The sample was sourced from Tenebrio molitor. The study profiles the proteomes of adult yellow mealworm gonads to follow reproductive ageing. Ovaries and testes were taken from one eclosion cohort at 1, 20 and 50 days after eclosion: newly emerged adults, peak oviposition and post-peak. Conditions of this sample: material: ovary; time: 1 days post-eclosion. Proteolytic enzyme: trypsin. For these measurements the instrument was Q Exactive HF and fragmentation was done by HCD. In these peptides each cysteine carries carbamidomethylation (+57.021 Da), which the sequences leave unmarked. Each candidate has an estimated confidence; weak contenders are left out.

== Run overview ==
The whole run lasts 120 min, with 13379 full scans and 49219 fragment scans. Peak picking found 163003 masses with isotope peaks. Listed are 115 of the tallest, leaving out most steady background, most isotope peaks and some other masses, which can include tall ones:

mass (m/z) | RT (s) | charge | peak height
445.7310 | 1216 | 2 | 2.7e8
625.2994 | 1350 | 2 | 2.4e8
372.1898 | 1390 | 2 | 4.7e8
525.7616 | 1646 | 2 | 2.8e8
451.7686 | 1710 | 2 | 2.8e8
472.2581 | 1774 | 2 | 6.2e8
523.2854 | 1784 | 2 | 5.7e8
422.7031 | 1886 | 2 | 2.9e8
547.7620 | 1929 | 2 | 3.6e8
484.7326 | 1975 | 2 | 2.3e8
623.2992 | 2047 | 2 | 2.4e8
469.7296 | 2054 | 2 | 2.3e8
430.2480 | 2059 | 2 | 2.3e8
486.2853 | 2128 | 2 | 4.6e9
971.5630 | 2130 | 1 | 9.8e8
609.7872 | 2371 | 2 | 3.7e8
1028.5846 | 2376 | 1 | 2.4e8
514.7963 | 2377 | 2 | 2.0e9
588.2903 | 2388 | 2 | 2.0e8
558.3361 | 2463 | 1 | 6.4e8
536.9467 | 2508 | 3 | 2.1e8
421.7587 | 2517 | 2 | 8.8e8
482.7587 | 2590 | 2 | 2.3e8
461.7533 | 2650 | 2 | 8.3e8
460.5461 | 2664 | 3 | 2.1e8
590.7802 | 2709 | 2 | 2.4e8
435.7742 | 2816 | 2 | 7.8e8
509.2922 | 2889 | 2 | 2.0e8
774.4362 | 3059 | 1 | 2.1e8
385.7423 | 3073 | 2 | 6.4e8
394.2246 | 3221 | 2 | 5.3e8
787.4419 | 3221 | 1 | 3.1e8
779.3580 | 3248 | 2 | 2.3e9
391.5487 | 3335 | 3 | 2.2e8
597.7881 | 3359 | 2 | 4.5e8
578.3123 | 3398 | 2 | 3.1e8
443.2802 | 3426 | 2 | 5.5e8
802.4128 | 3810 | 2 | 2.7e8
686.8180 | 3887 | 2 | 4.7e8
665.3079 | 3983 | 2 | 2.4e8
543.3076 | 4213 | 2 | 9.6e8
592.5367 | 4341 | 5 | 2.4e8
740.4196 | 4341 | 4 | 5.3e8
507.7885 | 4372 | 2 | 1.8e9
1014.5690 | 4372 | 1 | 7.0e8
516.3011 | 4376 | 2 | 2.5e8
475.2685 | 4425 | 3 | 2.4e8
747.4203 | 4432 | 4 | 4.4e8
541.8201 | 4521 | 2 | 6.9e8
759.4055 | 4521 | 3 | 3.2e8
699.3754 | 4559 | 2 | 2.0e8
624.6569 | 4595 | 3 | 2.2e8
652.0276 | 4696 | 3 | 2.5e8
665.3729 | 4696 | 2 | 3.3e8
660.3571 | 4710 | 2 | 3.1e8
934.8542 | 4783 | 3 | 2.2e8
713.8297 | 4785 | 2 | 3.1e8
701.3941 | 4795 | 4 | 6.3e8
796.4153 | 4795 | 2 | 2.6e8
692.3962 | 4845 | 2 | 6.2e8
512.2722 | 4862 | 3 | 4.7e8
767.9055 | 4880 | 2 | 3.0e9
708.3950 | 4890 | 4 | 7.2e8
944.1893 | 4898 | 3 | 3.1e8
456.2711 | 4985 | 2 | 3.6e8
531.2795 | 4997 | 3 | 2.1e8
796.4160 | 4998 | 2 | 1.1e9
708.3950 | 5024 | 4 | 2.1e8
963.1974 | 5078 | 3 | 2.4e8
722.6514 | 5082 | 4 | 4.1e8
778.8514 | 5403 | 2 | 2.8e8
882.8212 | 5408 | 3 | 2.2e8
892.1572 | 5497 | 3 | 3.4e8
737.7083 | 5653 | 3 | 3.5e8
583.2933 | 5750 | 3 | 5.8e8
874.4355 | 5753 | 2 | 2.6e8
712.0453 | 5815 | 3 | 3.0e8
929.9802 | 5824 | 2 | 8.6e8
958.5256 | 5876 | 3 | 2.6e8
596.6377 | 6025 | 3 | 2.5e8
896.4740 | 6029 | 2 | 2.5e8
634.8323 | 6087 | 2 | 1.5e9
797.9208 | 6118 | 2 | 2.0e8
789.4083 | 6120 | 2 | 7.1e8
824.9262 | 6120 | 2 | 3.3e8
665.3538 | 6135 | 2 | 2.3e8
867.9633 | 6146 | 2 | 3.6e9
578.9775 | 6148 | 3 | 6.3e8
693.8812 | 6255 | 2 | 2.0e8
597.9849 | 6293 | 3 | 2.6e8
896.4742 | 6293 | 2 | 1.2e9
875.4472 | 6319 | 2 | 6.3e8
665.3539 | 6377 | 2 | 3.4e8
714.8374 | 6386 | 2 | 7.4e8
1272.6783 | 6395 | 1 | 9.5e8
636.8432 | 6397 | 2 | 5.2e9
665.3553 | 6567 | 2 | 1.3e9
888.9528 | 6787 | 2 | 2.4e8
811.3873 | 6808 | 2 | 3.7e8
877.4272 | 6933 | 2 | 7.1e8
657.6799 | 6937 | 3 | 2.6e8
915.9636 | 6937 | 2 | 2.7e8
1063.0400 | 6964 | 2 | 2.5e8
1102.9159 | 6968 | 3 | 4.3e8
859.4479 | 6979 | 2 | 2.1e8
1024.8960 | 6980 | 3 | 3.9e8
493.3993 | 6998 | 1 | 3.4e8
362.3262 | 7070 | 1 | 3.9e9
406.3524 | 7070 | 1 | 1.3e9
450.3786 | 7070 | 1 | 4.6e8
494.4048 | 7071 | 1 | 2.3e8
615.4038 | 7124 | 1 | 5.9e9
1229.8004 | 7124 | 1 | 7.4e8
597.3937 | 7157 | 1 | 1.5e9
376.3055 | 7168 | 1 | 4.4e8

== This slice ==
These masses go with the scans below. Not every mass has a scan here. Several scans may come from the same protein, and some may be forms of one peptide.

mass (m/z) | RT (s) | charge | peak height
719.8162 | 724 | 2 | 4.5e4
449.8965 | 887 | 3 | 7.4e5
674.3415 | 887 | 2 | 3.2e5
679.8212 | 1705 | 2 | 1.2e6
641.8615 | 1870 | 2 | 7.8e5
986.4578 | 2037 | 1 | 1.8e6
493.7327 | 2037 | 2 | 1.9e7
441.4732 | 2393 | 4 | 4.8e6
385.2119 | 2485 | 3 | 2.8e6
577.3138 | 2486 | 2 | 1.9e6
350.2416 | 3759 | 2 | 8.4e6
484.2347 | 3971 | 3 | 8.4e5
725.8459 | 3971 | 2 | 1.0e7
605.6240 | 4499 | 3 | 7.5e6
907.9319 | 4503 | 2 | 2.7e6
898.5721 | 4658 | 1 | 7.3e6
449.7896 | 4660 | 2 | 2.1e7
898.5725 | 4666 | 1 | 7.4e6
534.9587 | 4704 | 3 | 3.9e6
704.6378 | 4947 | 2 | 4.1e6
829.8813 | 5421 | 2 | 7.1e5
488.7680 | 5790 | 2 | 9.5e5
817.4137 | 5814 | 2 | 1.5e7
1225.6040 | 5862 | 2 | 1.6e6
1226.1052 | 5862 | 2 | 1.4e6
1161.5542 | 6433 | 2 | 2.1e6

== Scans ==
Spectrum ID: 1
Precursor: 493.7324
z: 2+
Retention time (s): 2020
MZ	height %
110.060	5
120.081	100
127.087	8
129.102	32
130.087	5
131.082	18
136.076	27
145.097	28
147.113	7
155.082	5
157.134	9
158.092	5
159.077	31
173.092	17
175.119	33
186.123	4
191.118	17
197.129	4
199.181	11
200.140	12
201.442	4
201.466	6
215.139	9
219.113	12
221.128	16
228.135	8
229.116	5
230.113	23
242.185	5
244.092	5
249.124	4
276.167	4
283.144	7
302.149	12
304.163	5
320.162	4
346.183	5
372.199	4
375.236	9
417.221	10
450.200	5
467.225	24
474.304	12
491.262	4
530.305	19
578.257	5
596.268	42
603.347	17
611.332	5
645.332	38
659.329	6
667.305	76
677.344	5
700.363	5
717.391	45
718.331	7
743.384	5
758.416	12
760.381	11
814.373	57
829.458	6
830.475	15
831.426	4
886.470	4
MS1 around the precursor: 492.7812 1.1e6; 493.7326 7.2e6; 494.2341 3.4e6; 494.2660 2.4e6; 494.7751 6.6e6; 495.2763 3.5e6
Ranking:
* ATFAEYER - confident
Fragment assignments:
120.081 → imm. F
136.076 → imm. Y
145.097 → a2
155.082 → b2-H2O
158.092 → y1-NH3
173.092 → b2
175.119 → y1
191.118 → int FA-CO
219.113 → int FA
221.128 → int TF-CO
249.124 → int TF
302.149 → b3-H2O
304.163 → y2
320.162 → b3
450.200 → y3-NH3
467.225 → y3
578.257 → y4-H2O
596.268 → y4
667.305 → y5
814.373 → y6

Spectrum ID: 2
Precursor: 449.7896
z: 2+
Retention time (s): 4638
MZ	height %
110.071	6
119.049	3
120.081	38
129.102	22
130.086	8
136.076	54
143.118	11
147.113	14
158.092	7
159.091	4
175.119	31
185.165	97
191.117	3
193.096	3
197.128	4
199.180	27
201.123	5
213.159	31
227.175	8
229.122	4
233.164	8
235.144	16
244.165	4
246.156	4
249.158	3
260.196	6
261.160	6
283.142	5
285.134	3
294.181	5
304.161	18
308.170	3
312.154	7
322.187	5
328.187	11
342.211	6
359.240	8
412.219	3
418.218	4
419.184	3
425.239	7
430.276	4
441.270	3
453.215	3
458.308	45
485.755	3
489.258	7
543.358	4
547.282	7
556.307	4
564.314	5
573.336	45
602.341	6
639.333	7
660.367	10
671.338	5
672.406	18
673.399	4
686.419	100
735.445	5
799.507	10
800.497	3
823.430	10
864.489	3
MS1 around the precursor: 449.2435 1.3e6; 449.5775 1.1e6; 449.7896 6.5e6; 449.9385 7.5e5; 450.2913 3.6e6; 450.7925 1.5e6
Ranking:
* VIIDVLAR - confident
Fragment assignments:
158.092 → y1-NH3
175.119 → y1
185.165 → a2
199.180 → int II-CO
213.159 → b2
227.175 → int II
246.156 → y2
328.187 → int IDV
342.211 → y3-NH3
359.240 → y3
441.270 → b4
458.308 → y4
556.307 → y5-NH3
573.336 → y5
686.419 → y6
799.507 → y7

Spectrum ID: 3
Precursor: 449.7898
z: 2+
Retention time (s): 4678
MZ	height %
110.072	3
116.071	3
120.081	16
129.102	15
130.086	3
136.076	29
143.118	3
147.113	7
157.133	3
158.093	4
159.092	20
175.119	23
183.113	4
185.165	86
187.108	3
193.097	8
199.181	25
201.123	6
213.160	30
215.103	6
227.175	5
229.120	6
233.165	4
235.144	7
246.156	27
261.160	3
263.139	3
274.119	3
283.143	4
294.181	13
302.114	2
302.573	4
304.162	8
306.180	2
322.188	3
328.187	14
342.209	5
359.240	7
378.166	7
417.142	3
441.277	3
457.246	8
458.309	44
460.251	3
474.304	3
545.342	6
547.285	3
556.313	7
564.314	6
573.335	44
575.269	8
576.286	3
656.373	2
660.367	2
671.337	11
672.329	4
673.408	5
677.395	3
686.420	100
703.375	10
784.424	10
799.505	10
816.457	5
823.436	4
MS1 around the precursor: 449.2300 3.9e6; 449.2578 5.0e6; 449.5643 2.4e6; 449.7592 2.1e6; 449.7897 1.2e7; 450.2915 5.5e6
The same precursor as scan 2. Shared peaks include scan 2's b2, y1, y2, y3, y4, y5, y6 and y7.
Ranking:
* VIIDVLAR - confident
Fragment assignments:
158.093 → y1-NH3
175.119 → y1
185.165 → a2
187.108 → int DV-CO
199.181 → int II-CO
201.123 → int ID-CO
213.160 → b2
215.103 → int DV
227.175 → int II
229.120 → int ID
246.156 → y2
328.187 → int IDV
359.240 → y3
458.309 → y4
556.313 → y5-NH3
573.335 → y5
686.420 → y6
799.505 → y7

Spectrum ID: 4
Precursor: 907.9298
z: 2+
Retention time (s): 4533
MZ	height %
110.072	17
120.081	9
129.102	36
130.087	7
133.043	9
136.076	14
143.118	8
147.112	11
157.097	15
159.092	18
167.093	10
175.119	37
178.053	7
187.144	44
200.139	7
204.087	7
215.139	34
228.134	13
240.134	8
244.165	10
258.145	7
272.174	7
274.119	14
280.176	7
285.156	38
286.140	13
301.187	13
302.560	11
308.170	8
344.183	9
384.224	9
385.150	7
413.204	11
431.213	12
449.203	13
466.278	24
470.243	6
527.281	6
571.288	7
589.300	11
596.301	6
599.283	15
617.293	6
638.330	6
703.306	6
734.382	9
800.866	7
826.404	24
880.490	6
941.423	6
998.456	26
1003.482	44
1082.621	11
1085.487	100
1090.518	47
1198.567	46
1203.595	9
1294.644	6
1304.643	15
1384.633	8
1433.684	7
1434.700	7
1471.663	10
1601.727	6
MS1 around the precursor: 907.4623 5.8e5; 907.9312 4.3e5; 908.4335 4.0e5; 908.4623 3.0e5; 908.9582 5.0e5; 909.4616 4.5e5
Ranking:
* TLESWISGDTSGDYKR - confident
Fragment assignments:
136.076 → imm. Y
159.092 → imm. W
175.119 → y1
187.144 → a2
215.139 → b2
240.134 → int ISG-H2O
258.145 → int ISG
274.119 → int SW
344.183 → b3
413.204 → b4-H2O
431.213 → b4
466.278 → y3
589.300 → a5
599.283 → b5-H2O
617.293 → b5
638.330 → y5
800.866 → y14++
826.404 → y7
941.423 → y8
998.456 → y9
1085.487 → y10
1090.518 → b10
1198.567 → y11
1384.633 → y12
1471.663 → y13

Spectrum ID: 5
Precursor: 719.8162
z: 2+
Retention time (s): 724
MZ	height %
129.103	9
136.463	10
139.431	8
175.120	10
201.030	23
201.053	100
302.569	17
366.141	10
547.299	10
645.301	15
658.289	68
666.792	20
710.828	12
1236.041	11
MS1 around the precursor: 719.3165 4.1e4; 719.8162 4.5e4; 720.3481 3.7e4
Ranking: no confident match

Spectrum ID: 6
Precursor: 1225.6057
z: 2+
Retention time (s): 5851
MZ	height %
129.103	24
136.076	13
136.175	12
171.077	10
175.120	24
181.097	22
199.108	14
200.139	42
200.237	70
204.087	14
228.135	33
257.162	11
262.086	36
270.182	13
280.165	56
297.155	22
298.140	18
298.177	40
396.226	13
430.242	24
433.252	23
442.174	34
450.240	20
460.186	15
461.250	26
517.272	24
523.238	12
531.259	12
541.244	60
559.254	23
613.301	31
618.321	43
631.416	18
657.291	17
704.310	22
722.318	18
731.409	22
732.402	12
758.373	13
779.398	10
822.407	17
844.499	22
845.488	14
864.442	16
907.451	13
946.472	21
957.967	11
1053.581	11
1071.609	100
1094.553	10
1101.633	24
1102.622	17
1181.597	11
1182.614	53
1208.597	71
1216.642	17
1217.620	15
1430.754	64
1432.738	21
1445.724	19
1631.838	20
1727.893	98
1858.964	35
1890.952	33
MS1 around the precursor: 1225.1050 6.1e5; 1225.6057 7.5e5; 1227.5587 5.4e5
Ranking:
* CTPTVYPAEPFDPVEDAATLKK picked at isotope +1 - fairly confident
Fragment assignments:
129.103 → y1-H2O
136.076 → imm. Y
262.086 → b2
280.165 → int PTV-H2O
298.140 → int PAE
298.177 → int PTV
442.174 → b4-H2O
460.186 → b4
531.259 → a5
541.244 → b5-H2O
559.254 → b5
631.416 → y6
657.291 → int PAEPFD
704.310 → b6-H2O
722.318 → b6
864.442 → y16++
1053.581 → y10-H2O
1071.609 → y10
1094.553 → y20++
1430.754 → y13
1727.893 → y16
1890.952 → y17

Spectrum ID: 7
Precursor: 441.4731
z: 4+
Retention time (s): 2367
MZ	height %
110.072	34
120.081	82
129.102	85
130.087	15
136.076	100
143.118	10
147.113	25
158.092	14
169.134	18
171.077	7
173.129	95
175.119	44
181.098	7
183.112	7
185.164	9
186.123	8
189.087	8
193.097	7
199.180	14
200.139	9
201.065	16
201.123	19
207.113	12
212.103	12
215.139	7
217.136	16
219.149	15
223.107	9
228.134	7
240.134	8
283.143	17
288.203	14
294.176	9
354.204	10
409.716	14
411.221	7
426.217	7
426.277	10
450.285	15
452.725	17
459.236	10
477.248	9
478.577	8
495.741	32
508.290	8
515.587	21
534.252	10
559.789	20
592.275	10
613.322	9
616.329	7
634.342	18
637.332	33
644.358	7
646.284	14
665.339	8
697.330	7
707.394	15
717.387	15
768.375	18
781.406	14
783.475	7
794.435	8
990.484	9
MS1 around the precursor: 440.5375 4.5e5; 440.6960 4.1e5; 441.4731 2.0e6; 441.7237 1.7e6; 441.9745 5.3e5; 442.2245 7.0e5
Ranking:
* SLESDLKGDSSGHFKR - confident
Fragment assignments:
110.072 → imm. H
120.081 → imm. F
158.092 → y1-NH3
173.129 → a2
175.119 → y1
183.112 → b2-H2O
201.123 → b2
294.176 → y4++
409.716 → y7++
411.221 → y11+++
450.285 → y3
478.577 → y13+++
495.741 → y9++
559.789 → y10++
616.329 → y11++
644.358 → y5
665.339 → y12-NH3++
990.484 → y9

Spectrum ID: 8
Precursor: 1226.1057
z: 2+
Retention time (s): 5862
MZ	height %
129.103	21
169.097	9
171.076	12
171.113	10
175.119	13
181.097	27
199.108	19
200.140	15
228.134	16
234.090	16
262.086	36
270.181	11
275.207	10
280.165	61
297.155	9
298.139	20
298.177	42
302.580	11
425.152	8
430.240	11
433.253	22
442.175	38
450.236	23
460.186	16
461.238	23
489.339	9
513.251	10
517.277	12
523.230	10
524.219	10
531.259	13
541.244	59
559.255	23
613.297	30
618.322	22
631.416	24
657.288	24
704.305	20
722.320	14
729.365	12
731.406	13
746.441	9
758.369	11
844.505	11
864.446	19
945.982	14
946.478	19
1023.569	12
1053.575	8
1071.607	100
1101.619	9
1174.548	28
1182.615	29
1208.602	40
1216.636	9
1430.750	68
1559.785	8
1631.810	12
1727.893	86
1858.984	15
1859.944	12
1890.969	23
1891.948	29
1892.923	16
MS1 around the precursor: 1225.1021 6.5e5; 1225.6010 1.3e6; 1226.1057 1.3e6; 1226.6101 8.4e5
Ranking:
* CTPTVYPAEPFDPVEDAATLKK picked at isotope +2 - confident
Fragment assignments:
129.103 → y1-H2O
169.097 → int PA
171.113 → int TP-CO
181.097 → int TP-H2O
199.108 → int TP
234.090 → a2
262.086 → b2
275.207 → y2
280.165 → int PTV-H2O
298.139 → int PAE
298.177 → int PTV
442.175 → b4-H2O
460.186 → b4
461.238 → int PTVY
489.339 → y4
531.259 → a5
541.244 → b5-H2O
559.255 → b5
631.416 → y6
657.288 → int PAEPFD
704.305 → b6-H2O
722.320 → b6
746.441 → y7
864.446 → y16++
945.982 → y17++
946.478 → y17++ M+1
1071.607 → y10
1430.750 → y13
1559.785 → y14
1727.893 → y16
1890.969 → y17

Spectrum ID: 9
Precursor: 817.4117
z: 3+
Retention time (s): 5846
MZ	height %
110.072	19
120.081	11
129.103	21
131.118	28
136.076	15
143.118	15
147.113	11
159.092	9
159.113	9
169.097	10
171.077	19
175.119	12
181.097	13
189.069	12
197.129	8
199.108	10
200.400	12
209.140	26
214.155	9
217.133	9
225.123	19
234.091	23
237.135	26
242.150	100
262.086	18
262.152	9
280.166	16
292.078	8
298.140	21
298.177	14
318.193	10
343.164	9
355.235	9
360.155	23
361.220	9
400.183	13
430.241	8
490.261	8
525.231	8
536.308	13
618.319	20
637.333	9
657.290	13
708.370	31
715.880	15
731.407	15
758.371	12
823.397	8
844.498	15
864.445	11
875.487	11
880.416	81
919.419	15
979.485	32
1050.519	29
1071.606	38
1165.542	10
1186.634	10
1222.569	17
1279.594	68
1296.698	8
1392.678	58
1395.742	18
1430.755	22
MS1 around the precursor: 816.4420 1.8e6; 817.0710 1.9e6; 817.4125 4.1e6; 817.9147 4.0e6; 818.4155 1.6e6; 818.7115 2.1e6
Ranking:
* CTPTVYPAEPFDPVEDAATLKK picked at isotope +1 - fairly confident
Fragment assignments:
120.081 → imm. F
129.103 → y1-H2O
136.076 → imm. Y
147.113 → y1
234.091 → a2
262.086 → b2
536.308 → y10++
715.880 → y13++
864.445 → y16++
875.487 → y8
1071.606 → y10
1186.634 → y11
1430.755 → y13

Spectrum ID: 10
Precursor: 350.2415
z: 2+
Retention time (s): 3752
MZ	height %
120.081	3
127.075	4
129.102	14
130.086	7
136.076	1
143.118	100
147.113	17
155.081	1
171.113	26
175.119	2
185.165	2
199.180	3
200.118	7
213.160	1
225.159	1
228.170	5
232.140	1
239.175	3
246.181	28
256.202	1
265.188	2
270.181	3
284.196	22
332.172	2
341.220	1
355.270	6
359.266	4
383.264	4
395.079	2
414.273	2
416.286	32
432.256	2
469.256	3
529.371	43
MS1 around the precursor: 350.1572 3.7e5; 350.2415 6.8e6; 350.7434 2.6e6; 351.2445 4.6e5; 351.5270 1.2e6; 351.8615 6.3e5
Ranking:
* GLLGIVK - leaning
Fragment assignments:
129.102 → y1-H2O
130.086 → y1-NH3
143.118 → a2
147.113 → y1
171.113 → b2
185.165 → int IV-CO
213.160 → int IV
228.170 → y2-H2O
246.181 → y2
256.202 → a3
265.188 → y5++
270.181 → int GIV
284.196 → b3
341.220 → b4
359.266 → y3
383.264 → int LGIV
416.286 → y4
529.371 → y5

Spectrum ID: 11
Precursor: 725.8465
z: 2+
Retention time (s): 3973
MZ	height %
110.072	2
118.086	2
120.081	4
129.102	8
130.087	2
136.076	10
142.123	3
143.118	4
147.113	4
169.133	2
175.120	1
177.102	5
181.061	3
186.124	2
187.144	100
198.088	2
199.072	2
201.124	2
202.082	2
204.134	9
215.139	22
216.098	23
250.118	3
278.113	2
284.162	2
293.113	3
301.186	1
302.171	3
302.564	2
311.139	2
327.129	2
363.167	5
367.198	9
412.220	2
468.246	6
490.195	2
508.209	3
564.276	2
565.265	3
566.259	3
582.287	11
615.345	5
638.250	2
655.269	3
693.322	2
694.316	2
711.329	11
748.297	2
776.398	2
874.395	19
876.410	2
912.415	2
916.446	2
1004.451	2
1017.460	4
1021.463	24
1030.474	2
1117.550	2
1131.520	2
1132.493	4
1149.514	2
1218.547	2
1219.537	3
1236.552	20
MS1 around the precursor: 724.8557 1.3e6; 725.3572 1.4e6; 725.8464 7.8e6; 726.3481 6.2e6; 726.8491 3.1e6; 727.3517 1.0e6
Ranking:
* TISQFYENTYGK - confident
Fragment assignments:
120.081 → imm. F
129.102 → y1-H2O
130.087 → y1-NH3
136.076 → imm. Y
147.113 → y1
186.124 → y2-H2O
187.144 → a2
198.088 → int SQ-H2O
201.124 → int IS
204.134 → y2
215.139 → b2
216.098 → int SQ
284.162 → b3-H2O
293.113 → int YE
302.171 → b3
311.139 → int FY
363.167 → int SQF
367.198 → y3
412.220 → b4-H2O
468.246 → y4
564.276 → y5-H2O
565.265 → y5-NH3
566.259 → y9-H2O++
582.287 → y5
693.322 → y6-H2O
711.329 → y6
874.395 → y7
1021.463 → y8
1131.520 → y9-H2O
1132.493 → y9-NH3
1149.514 → y9
1218.547 → y10-H2O
1219.537 → y10-NH3
1236.552 → y10

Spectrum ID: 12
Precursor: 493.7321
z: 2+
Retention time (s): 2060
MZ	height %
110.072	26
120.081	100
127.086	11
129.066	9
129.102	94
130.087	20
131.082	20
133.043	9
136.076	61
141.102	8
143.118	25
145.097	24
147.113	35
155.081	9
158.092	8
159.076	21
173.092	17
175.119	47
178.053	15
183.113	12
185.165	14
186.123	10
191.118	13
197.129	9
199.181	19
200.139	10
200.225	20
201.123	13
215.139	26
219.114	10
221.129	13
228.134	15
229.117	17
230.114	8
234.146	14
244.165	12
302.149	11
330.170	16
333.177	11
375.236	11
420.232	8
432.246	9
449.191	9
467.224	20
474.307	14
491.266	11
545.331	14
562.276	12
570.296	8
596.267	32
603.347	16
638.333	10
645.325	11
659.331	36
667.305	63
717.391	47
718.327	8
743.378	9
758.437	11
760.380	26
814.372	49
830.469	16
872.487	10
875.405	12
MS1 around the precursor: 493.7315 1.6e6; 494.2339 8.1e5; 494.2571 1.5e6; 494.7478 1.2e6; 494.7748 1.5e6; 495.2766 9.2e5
The same precursor as scan 1. Shared peaks include scan 1's b2, y1, y3, y4, y5 and y6.
Ranking:
* ATFAEYER - confident
Fragment assignments:
120.081 → imm. F
136.076 → imm. Y
145.097 → a2
155.081 → b2-H2O
158.092 → y1-NH3
173.092 → b2
175.119 → y1
302.149 → b3-H2O
467.224 → y3
596.267 → y4
667.305 → y5
814.372 → y6

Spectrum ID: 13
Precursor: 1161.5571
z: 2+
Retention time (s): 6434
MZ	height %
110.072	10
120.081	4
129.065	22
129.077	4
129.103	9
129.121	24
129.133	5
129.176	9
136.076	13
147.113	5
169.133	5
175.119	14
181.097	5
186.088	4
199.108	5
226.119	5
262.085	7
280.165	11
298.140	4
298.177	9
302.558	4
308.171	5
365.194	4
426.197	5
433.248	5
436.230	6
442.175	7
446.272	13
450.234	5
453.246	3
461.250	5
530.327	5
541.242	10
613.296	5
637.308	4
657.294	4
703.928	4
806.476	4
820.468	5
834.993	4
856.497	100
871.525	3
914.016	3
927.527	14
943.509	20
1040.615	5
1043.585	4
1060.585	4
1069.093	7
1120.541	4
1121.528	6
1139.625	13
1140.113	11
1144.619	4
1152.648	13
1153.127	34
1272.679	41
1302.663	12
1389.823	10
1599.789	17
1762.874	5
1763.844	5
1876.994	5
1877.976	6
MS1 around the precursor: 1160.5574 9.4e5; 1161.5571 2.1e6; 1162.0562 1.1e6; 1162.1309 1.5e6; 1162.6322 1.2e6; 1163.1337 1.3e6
Ranking:
* CTPTVYPAEPFDPVEDAATLK picked at isotope +1 - fairly confident
Fragment assignments:
120.081 → imm. F
129.103 → y1-H2O
136.076 → imm. Y
147.113 → y1
262.085 → b2
442.175 → b4-H2O
541.242 → b5-H2O
943.509 → y9
1302.663 → y12
1599.789 → y15
1762.874 → y16

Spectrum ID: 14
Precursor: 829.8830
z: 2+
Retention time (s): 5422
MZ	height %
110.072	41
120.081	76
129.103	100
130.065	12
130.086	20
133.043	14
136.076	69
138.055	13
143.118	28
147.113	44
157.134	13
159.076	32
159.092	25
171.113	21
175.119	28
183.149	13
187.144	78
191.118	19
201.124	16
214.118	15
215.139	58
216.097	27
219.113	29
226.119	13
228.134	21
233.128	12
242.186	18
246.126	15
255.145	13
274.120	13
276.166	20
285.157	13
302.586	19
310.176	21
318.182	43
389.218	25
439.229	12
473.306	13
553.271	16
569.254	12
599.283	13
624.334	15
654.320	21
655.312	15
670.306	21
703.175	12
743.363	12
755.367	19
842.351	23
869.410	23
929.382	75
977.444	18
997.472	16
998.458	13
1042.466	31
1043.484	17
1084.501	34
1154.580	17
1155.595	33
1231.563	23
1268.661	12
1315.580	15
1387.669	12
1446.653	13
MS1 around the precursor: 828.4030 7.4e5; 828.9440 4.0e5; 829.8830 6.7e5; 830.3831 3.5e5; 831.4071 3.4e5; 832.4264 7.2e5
Relative to scan 4, this peptide measures about 156.09 Da lighter. The peaks in common include scan 4's b2. Shifted by that mass: that scan's y3 to 310.176 (y2 here), y7 to 670.306 (y6 here), y9 to 842.351 (y8 here), y10 to 929.382 (y9 here), y11 to 1042.466 (y10 here).
Ranking:
* TLESWISGDTSGDYK - confident
Fragment assignments:
129.103 → y1-H2O
130.086 → y1-NH3
136.076 → imm. Y
147.113 → y1
159.092 → imm. W
187.144 → a2
215.139 → b2
310.176 → y2
569.254 → y5
599.283 → b5-H2O
670.306 → y6
842.351 → y8
929.382 → y9
1042.466 → y10
1315.580 → y12
Probably mixed in: SAASNVAAAAVQSQFSQNTTNTRY, charge 3, m/z 829.73; its peaks: b2 159.076, y3 439.229, y4 553.271, y5 654.320, b9 743.363, y6 755.367, y7 869.410, y8 997.472, y9 1084.501, y10 1231.563, y12 1446.653

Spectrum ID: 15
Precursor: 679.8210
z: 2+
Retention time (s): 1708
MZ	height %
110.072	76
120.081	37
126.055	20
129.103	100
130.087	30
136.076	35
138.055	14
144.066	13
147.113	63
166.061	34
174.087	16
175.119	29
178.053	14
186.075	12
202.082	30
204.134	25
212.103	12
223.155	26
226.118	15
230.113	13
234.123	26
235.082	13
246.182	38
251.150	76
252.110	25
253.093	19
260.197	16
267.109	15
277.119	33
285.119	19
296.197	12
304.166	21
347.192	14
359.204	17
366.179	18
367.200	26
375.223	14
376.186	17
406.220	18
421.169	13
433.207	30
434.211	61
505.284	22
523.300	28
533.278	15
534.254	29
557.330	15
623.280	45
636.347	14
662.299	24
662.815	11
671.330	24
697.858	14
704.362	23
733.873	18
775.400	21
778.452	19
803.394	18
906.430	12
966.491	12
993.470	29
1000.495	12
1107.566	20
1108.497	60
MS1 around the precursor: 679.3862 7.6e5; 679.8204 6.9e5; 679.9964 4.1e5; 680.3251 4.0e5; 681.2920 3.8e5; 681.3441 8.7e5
Ranking:
* LHDSMAGLGTNDK - confident
Fragment assignments:
110.072 → imm. H
129.103 → y1-H2O
130.087 → y1-NH3
147.113 → y1
223.155 → a2
251.150 → b2
366.179 → b3
376.186 → y3
534.254 → y5
623.280 → y12++
704.362 → y7
775.400 → y8
906.430 → y9
993.470 → y10
1108.497 → y11

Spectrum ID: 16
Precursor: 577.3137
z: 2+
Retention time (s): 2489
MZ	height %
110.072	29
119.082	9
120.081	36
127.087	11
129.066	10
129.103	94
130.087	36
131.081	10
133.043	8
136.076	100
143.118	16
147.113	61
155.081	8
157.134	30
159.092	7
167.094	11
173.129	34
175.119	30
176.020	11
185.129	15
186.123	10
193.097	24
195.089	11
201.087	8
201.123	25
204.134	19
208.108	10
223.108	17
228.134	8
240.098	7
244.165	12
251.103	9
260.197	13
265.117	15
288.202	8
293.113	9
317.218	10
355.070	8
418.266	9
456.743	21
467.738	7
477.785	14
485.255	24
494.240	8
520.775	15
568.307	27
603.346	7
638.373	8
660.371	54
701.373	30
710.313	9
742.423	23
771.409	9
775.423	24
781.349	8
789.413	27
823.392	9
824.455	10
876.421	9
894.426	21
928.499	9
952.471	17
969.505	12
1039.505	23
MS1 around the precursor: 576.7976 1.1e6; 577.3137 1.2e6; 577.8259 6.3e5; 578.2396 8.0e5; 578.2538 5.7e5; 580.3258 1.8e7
Ranking:
* LAGHDIESAIK - confident
Fragment assignments:
110.072 → imm. H
129.103 → y1-H2O
130.087 → y1-NH3
147.113 → y1
157.134 → a2
185.129 → b2
260.197 → y2
418.266 → y4
456.743 → y8++
485.255 → y9++
494.240 → b5
520.775 → y10++
568.307 → parent-H2O++
775.423 → y7
823.392 → b8
876.421 → b9-H2O
894.426 → b9
952.471 → y9-NH3
969.505 → y9
Probably mixed in: ISYEGGTQIGK, charge 2, m/z 576.80; its peaks: b2 201.123, y2 204.134, y3 317.218, y6 603.346, y7 660.371, y8 789.413, y10 1039.505

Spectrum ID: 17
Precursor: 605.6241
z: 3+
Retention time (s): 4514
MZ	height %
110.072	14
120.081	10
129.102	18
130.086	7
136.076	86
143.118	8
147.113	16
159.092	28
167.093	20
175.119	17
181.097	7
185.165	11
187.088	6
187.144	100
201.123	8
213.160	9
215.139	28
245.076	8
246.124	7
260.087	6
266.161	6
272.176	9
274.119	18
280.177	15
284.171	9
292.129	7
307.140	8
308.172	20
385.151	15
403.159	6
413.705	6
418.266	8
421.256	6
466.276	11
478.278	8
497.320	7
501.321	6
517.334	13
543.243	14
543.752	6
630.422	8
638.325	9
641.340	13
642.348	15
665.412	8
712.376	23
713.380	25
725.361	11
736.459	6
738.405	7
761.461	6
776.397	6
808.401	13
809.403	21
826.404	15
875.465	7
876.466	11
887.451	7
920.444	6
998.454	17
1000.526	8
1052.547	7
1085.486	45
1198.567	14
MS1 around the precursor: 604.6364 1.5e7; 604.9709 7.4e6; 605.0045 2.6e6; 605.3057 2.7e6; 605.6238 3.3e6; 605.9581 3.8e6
The same neutral mass as scan 4, at another charge and at about the same time. Shared peaks include scan 4's b2, y1, y3, y5, y7, y9, y10 and y11.
Ranking:
* TLESWISGDTSGDYKR - confident
Fragment assignments:
136.076 → imm. Y
159.092 → imm. W
175.119 → y1
187.144 → a2
201.123 → int IS
215.139 → b2
246.124 → int SW-CO
260.087 → int SGD
274.119 → int SW
385.151 → int ESW-H2O
403.159 → int ESW
413.705 → y7++
466.276 → y3
543.243 → y10++
638.325 → y5
725.361 → y6
808.401 → y7-H2O
826.404 → y7
998.454 → y9
1085.486 → y10
1198.567 → y11

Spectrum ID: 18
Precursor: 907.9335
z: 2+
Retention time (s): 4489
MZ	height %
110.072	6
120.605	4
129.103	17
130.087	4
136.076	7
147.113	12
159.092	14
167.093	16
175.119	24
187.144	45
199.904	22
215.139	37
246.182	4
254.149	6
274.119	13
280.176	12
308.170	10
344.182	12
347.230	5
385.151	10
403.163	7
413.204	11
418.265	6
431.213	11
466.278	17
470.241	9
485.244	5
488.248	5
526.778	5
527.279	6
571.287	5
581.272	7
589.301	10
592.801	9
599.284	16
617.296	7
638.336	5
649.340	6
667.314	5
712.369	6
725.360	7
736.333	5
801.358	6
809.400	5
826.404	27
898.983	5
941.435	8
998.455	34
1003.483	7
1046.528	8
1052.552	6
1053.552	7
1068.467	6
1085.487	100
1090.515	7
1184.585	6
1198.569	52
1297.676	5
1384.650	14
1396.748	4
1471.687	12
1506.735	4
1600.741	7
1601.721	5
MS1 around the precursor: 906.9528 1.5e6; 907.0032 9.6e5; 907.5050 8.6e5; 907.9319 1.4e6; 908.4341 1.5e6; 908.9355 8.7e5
Same neutral mass as scan 17, at another charge and at about the same time. The peaks in common include that scan's y1, y3, y5, y6, y7, y9, y10 and y11.
Ranking:
* TLESWISGDTSGDYKR - confident
Fragment assignments:
136.076 → imm. Y
159.092 → imm. W
175.119 → y1
187.144 → a2
215.139 → b2
274.119 → int SW
344.182 → b3
385.151 → int ESW-H2O
403.163 → int ESW
413.204 → b4-H2O
431.213 → b4
466.278 → y3
589.301 → a5
599.284 → b5-H2O
617.296 → b5
638.336 → y5
712.369 → b6-H2O
725.360 → y6
826.404 → y7
941.435 → y8
998.455 → y9
1068.467 → y10-NH3
1085.487 → y10
1090.515 → b10
1198.569 → y11
1384.650 → y12
1471.687 → y13
1600.741 → y14

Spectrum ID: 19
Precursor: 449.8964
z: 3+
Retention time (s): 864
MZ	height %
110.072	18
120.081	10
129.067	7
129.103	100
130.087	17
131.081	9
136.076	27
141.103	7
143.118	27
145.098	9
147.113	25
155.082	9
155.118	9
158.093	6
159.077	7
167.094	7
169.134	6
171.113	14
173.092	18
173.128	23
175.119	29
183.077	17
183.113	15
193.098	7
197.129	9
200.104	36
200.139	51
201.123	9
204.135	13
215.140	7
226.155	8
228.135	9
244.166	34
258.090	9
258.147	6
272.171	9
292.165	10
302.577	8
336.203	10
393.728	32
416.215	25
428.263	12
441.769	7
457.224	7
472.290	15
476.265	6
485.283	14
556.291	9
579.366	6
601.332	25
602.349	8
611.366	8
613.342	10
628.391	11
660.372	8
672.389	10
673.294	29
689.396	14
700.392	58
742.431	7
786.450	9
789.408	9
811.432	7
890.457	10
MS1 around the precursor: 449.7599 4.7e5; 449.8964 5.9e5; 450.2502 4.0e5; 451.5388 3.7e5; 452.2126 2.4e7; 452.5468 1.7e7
Ranking:
* VAESATEEEVKR - fairly confident
Fragment assignments:
143.118 → a2
158.093 → y1-NH3
171.113 → b2
175.119 → y1
660.372 → y5
789.408 → y6
890.457 → y7

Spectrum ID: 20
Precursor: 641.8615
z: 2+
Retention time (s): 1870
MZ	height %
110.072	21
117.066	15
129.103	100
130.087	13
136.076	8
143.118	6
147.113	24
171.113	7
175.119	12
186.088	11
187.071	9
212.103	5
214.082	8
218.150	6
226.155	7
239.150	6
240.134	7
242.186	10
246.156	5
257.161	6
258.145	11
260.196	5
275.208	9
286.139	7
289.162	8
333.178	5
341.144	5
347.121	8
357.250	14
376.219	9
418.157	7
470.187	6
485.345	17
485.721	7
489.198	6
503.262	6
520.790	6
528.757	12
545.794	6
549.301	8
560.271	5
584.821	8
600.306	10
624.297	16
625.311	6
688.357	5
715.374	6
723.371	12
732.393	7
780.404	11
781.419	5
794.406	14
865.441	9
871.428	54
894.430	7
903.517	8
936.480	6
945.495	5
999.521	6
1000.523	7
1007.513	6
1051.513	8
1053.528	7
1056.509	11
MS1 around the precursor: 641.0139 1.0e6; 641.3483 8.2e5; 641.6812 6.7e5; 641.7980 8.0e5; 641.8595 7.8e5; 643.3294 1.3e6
Ranking:
* LAGHDIESAIKK picked at isotope +1 - confident
Fragment assignments:
110.072 → imm. H
129.103 → y1-H2O
130.087 → y1-NH3
147.113 → y1
275.208 → y2
520.790 → y9++
549.301 → y10++
584.821 → y11++
894.430 → b9
903.517 → y8
1007.513 → b10

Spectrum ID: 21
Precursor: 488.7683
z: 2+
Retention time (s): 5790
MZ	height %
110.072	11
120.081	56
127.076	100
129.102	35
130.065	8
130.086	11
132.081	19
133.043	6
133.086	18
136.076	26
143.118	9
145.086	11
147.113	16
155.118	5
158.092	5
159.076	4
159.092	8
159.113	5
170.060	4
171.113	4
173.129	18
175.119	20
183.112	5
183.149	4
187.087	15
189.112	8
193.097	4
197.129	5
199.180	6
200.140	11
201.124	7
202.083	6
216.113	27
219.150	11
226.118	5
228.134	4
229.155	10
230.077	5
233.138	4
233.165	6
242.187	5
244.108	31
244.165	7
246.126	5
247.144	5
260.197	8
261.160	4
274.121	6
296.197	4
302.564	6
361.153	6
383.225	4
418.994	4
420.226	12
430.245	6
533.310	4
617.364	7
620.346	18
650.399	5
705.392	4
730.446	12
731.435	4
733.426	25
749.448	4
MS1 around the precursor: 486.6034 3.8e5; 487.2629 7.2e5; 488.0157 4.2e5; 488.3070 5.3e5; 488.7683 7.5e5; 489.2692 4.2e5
Ranking:
* GWLSICLK - confident
Fragment assignments:
129.102 → y1-H2O
130.086 → y1-NH3
133.043 → imm. C(cam)
147.113 → y1
159.092 → imm. W
216.113 → a2
242.187 → y2-H2O
244.108 → b2
260.197 → y2
361.153 → int SIC
420.226 → y3
533.310 → y4
620.346 → y5
733.426 → y6

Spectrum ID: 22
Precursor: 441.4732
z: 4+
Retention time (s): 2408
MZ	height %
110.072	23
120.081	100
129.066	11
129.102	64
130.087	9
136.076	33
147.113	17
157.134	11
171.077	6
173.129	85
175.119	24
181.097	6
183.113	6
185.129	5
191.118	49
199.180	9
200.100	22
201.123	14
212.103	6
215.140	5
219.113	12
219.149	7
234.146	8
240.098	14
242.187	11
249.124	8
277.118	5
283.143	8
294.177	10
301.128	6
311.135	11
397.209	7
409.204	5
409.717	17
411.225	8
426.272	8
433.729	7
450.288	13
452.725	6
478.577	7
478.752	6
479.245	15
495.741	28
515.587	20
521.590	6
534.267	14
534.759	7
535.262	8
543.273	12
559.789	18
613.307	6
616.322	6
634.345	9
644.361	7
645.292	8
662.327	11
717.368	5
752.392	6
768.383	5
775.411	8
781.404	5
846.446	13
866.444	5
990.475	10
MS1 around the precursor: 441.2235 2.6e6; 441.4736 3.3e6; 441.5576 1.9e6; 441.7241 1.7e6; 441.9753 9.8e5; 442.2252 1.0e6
Same precursor as scan 7. Recurring here: that scan's y4++, y5, y7++, y9, y9++, y10++, y11+++ and y13+++.
Ranking:
* SLESDLKGDSSGHFKR - confident
Fragment assignments:
110.072 → imm. H
120.081 → imm. F
173.129 → a2
175.119 → y1
183.113 → b2-H2O
201.123 → b2
242.187 → int LK
294.177 → y4++
409.717 → y7++
411.225 → y11+++
478.577 → y13+++
495.741 → y9++
521.590 → y14+++
559.789 → y10++
644.361 → y5
717.368 → y13++
990.475 → y9

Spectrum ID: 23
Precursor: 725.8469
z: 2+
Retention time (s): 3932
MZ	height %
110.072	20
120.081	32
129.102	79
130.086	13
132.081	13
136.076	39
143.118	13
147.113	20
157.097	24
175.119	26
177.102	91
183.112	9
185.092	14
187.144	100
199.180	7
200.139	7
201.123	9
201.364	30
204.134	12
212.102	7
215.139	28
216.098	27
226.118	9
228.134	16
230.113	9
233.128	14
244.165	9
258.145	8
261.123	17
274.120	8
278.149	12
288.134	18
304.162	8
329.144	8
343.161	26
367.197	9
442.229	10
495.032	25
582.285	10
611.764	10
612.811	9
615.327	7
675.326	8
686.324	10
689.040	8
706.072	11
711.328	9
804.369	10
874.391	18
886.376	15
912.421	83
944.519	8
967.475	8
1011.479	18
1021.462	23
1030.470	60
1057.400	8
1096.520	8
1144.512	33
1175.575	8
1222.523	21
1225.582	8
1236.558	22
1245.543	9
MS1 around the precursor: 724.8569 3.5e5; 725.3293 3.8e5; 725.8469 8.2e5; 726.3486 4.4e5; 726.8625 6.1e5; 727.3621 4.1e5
The same precursor as scan 11. Shared peaks include scan 11's y1, y2, y3, y5, y6, y7, y8 and y10.
Ranking:
* TISQFYENTYGK - confident
Fragment assignments:
120.081 → imm. F
129.102 → y1-H2O
130.086 → y1-NH3
136.076 → imm. Y
147.113 → y1
187.144 → a2
204.134 → y2
215.139 → b2
367.197 → y3
582.285 → y5
675.326 → y11++
711.328 → y6
874.391 → y7
1021.462 → y8
1236.558 → y10

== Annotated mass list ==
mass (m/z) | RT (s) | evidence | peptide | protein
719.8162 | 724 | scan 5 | unknown | -
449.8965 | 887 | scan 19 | VAESATEEEVKR | DNA-directed RNA polymerase subunit (A0A8J6L3N3)
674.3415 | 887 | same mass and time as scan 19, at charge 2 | VAESATEEEVKR | DNA-directed RNA polymerase subunit (A0A8J6L3N3)
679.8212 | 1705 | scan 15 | LHDSMAGLGTNDK | DNA-directed RNA polymerase subunit (A0A8J6L3N3)
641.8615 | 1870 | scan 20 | LAGHDIESAIKK picked at isotope +1 | DNA-directed RNA polymerase subunit (A0A8J6L3N3)
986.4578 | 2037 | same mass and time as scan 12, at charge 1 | ATFAEYER | DNA-directed RNA polymerase subunit (A0A8J6L3N3)
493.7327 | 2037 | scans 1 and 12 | ATFAEYER | DNA-directed RNA polymerase subunit (A0A8J6L3N3)
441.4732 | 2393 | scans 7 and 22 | SLESDLKGDSSGHFKR | DNA-directed RNA polymerase subunit (A0A8J6L3N3)
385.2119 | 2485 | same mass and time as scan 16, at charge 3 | LAGHDIESAIK | DNA-directed RNA polymerase subunit (A0A8J6L3N3)
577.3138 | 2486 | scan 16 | LAGHDIESAIK | DNA-directed RNA polymerase subunit (A0A8J6L3N3)
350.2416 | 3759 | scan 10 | GLLGIVK (uncertain) | DNA-directed RNA polymerase subunit (A0A8J6L3N3), if the peptide is right
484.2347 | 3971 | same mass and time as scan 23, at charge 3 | TISQFYENTYGK | DNA-directed RNA polymerase subunit (A0A8J6L3N3)
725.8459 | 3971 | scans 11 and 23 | TISQFYENTYGK | DNA-directed RNA polymerase subunit (A0A8J6L3N3)
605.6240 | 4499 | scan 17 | TLESWISGDTSGDYKR | DNA-directed RNA polymerase subunit (A0A8J6L3N3)
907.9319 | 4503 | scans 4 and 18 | TLESWISGDTSGDYKR | DNA-directed RNA polymerase subunit (A0A8J6L3N3)
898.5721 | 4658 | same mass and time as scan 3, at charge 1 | VIIDVLAR | DNA-directed RNA polymerase subunit (A0A8J6L3N3)
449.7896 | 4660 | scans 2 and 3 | VIIDVLAR | DNA-directed RNA polymerase subunit (A0A8J6L3N3)
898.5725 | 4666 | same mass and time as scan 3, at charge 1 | VIIDVLAR | DNA-directed RNA polymerase subunit (A0A8J6L3N3)
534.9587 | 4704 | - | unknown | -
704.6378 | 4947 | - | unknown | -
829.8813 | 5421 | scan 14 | TLESWISGDTSGDYK | DNA-directed RNA polymerase subunit (A0A8J6L3N3)
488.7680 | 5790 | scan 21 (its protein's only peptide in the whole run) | GWLSICLK | 26S proteasome non-ATPase regulatory subunit 10 (A0A8J6HPF7) (rests on one peptide)
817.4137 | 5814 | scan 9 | CTPTVYPAEPFDPVEDAATLKK picked at isotope +1 | DNA-directed RNA polymerase subunit (A0A8J6L3N3)
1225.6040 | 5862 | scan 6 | CTPTVYPAEPFDPVEDAATLKK picked at isotope +1 | DNA-directed RNA polymerase subunit (A0A8J6L3N3)
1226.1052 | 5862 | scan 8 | CTPTVYPAEPFDPVEDAATLKK picked at isotope +2 | DNA-directed RNA polymerase subunit (A0A8J6L3N3)
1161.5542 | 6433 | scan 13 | CTPTVYPAEPFDPVEDAATLK picked at isotope +1 | DNA-directed RNA polymerase subunit (A0A8J6L3N3)

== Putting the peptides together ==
- Scans 1, 2, 3, 4, 6, 7, 8, 9, 11, 12, 13, 14, 15, 16, 17, 18, 19, 20, 22 and 23: 12 peptides of DNA-directed RNA polymerase subunit (GEV33_012226, A0A8J6L3N3). These scans cover residues 2257-2268, 2556-2577, 2588-2595, 2675-2702, 2759-2778, 2806-2818 and 2846-2861 of its 2868 residues. Scan 10 may belong here too.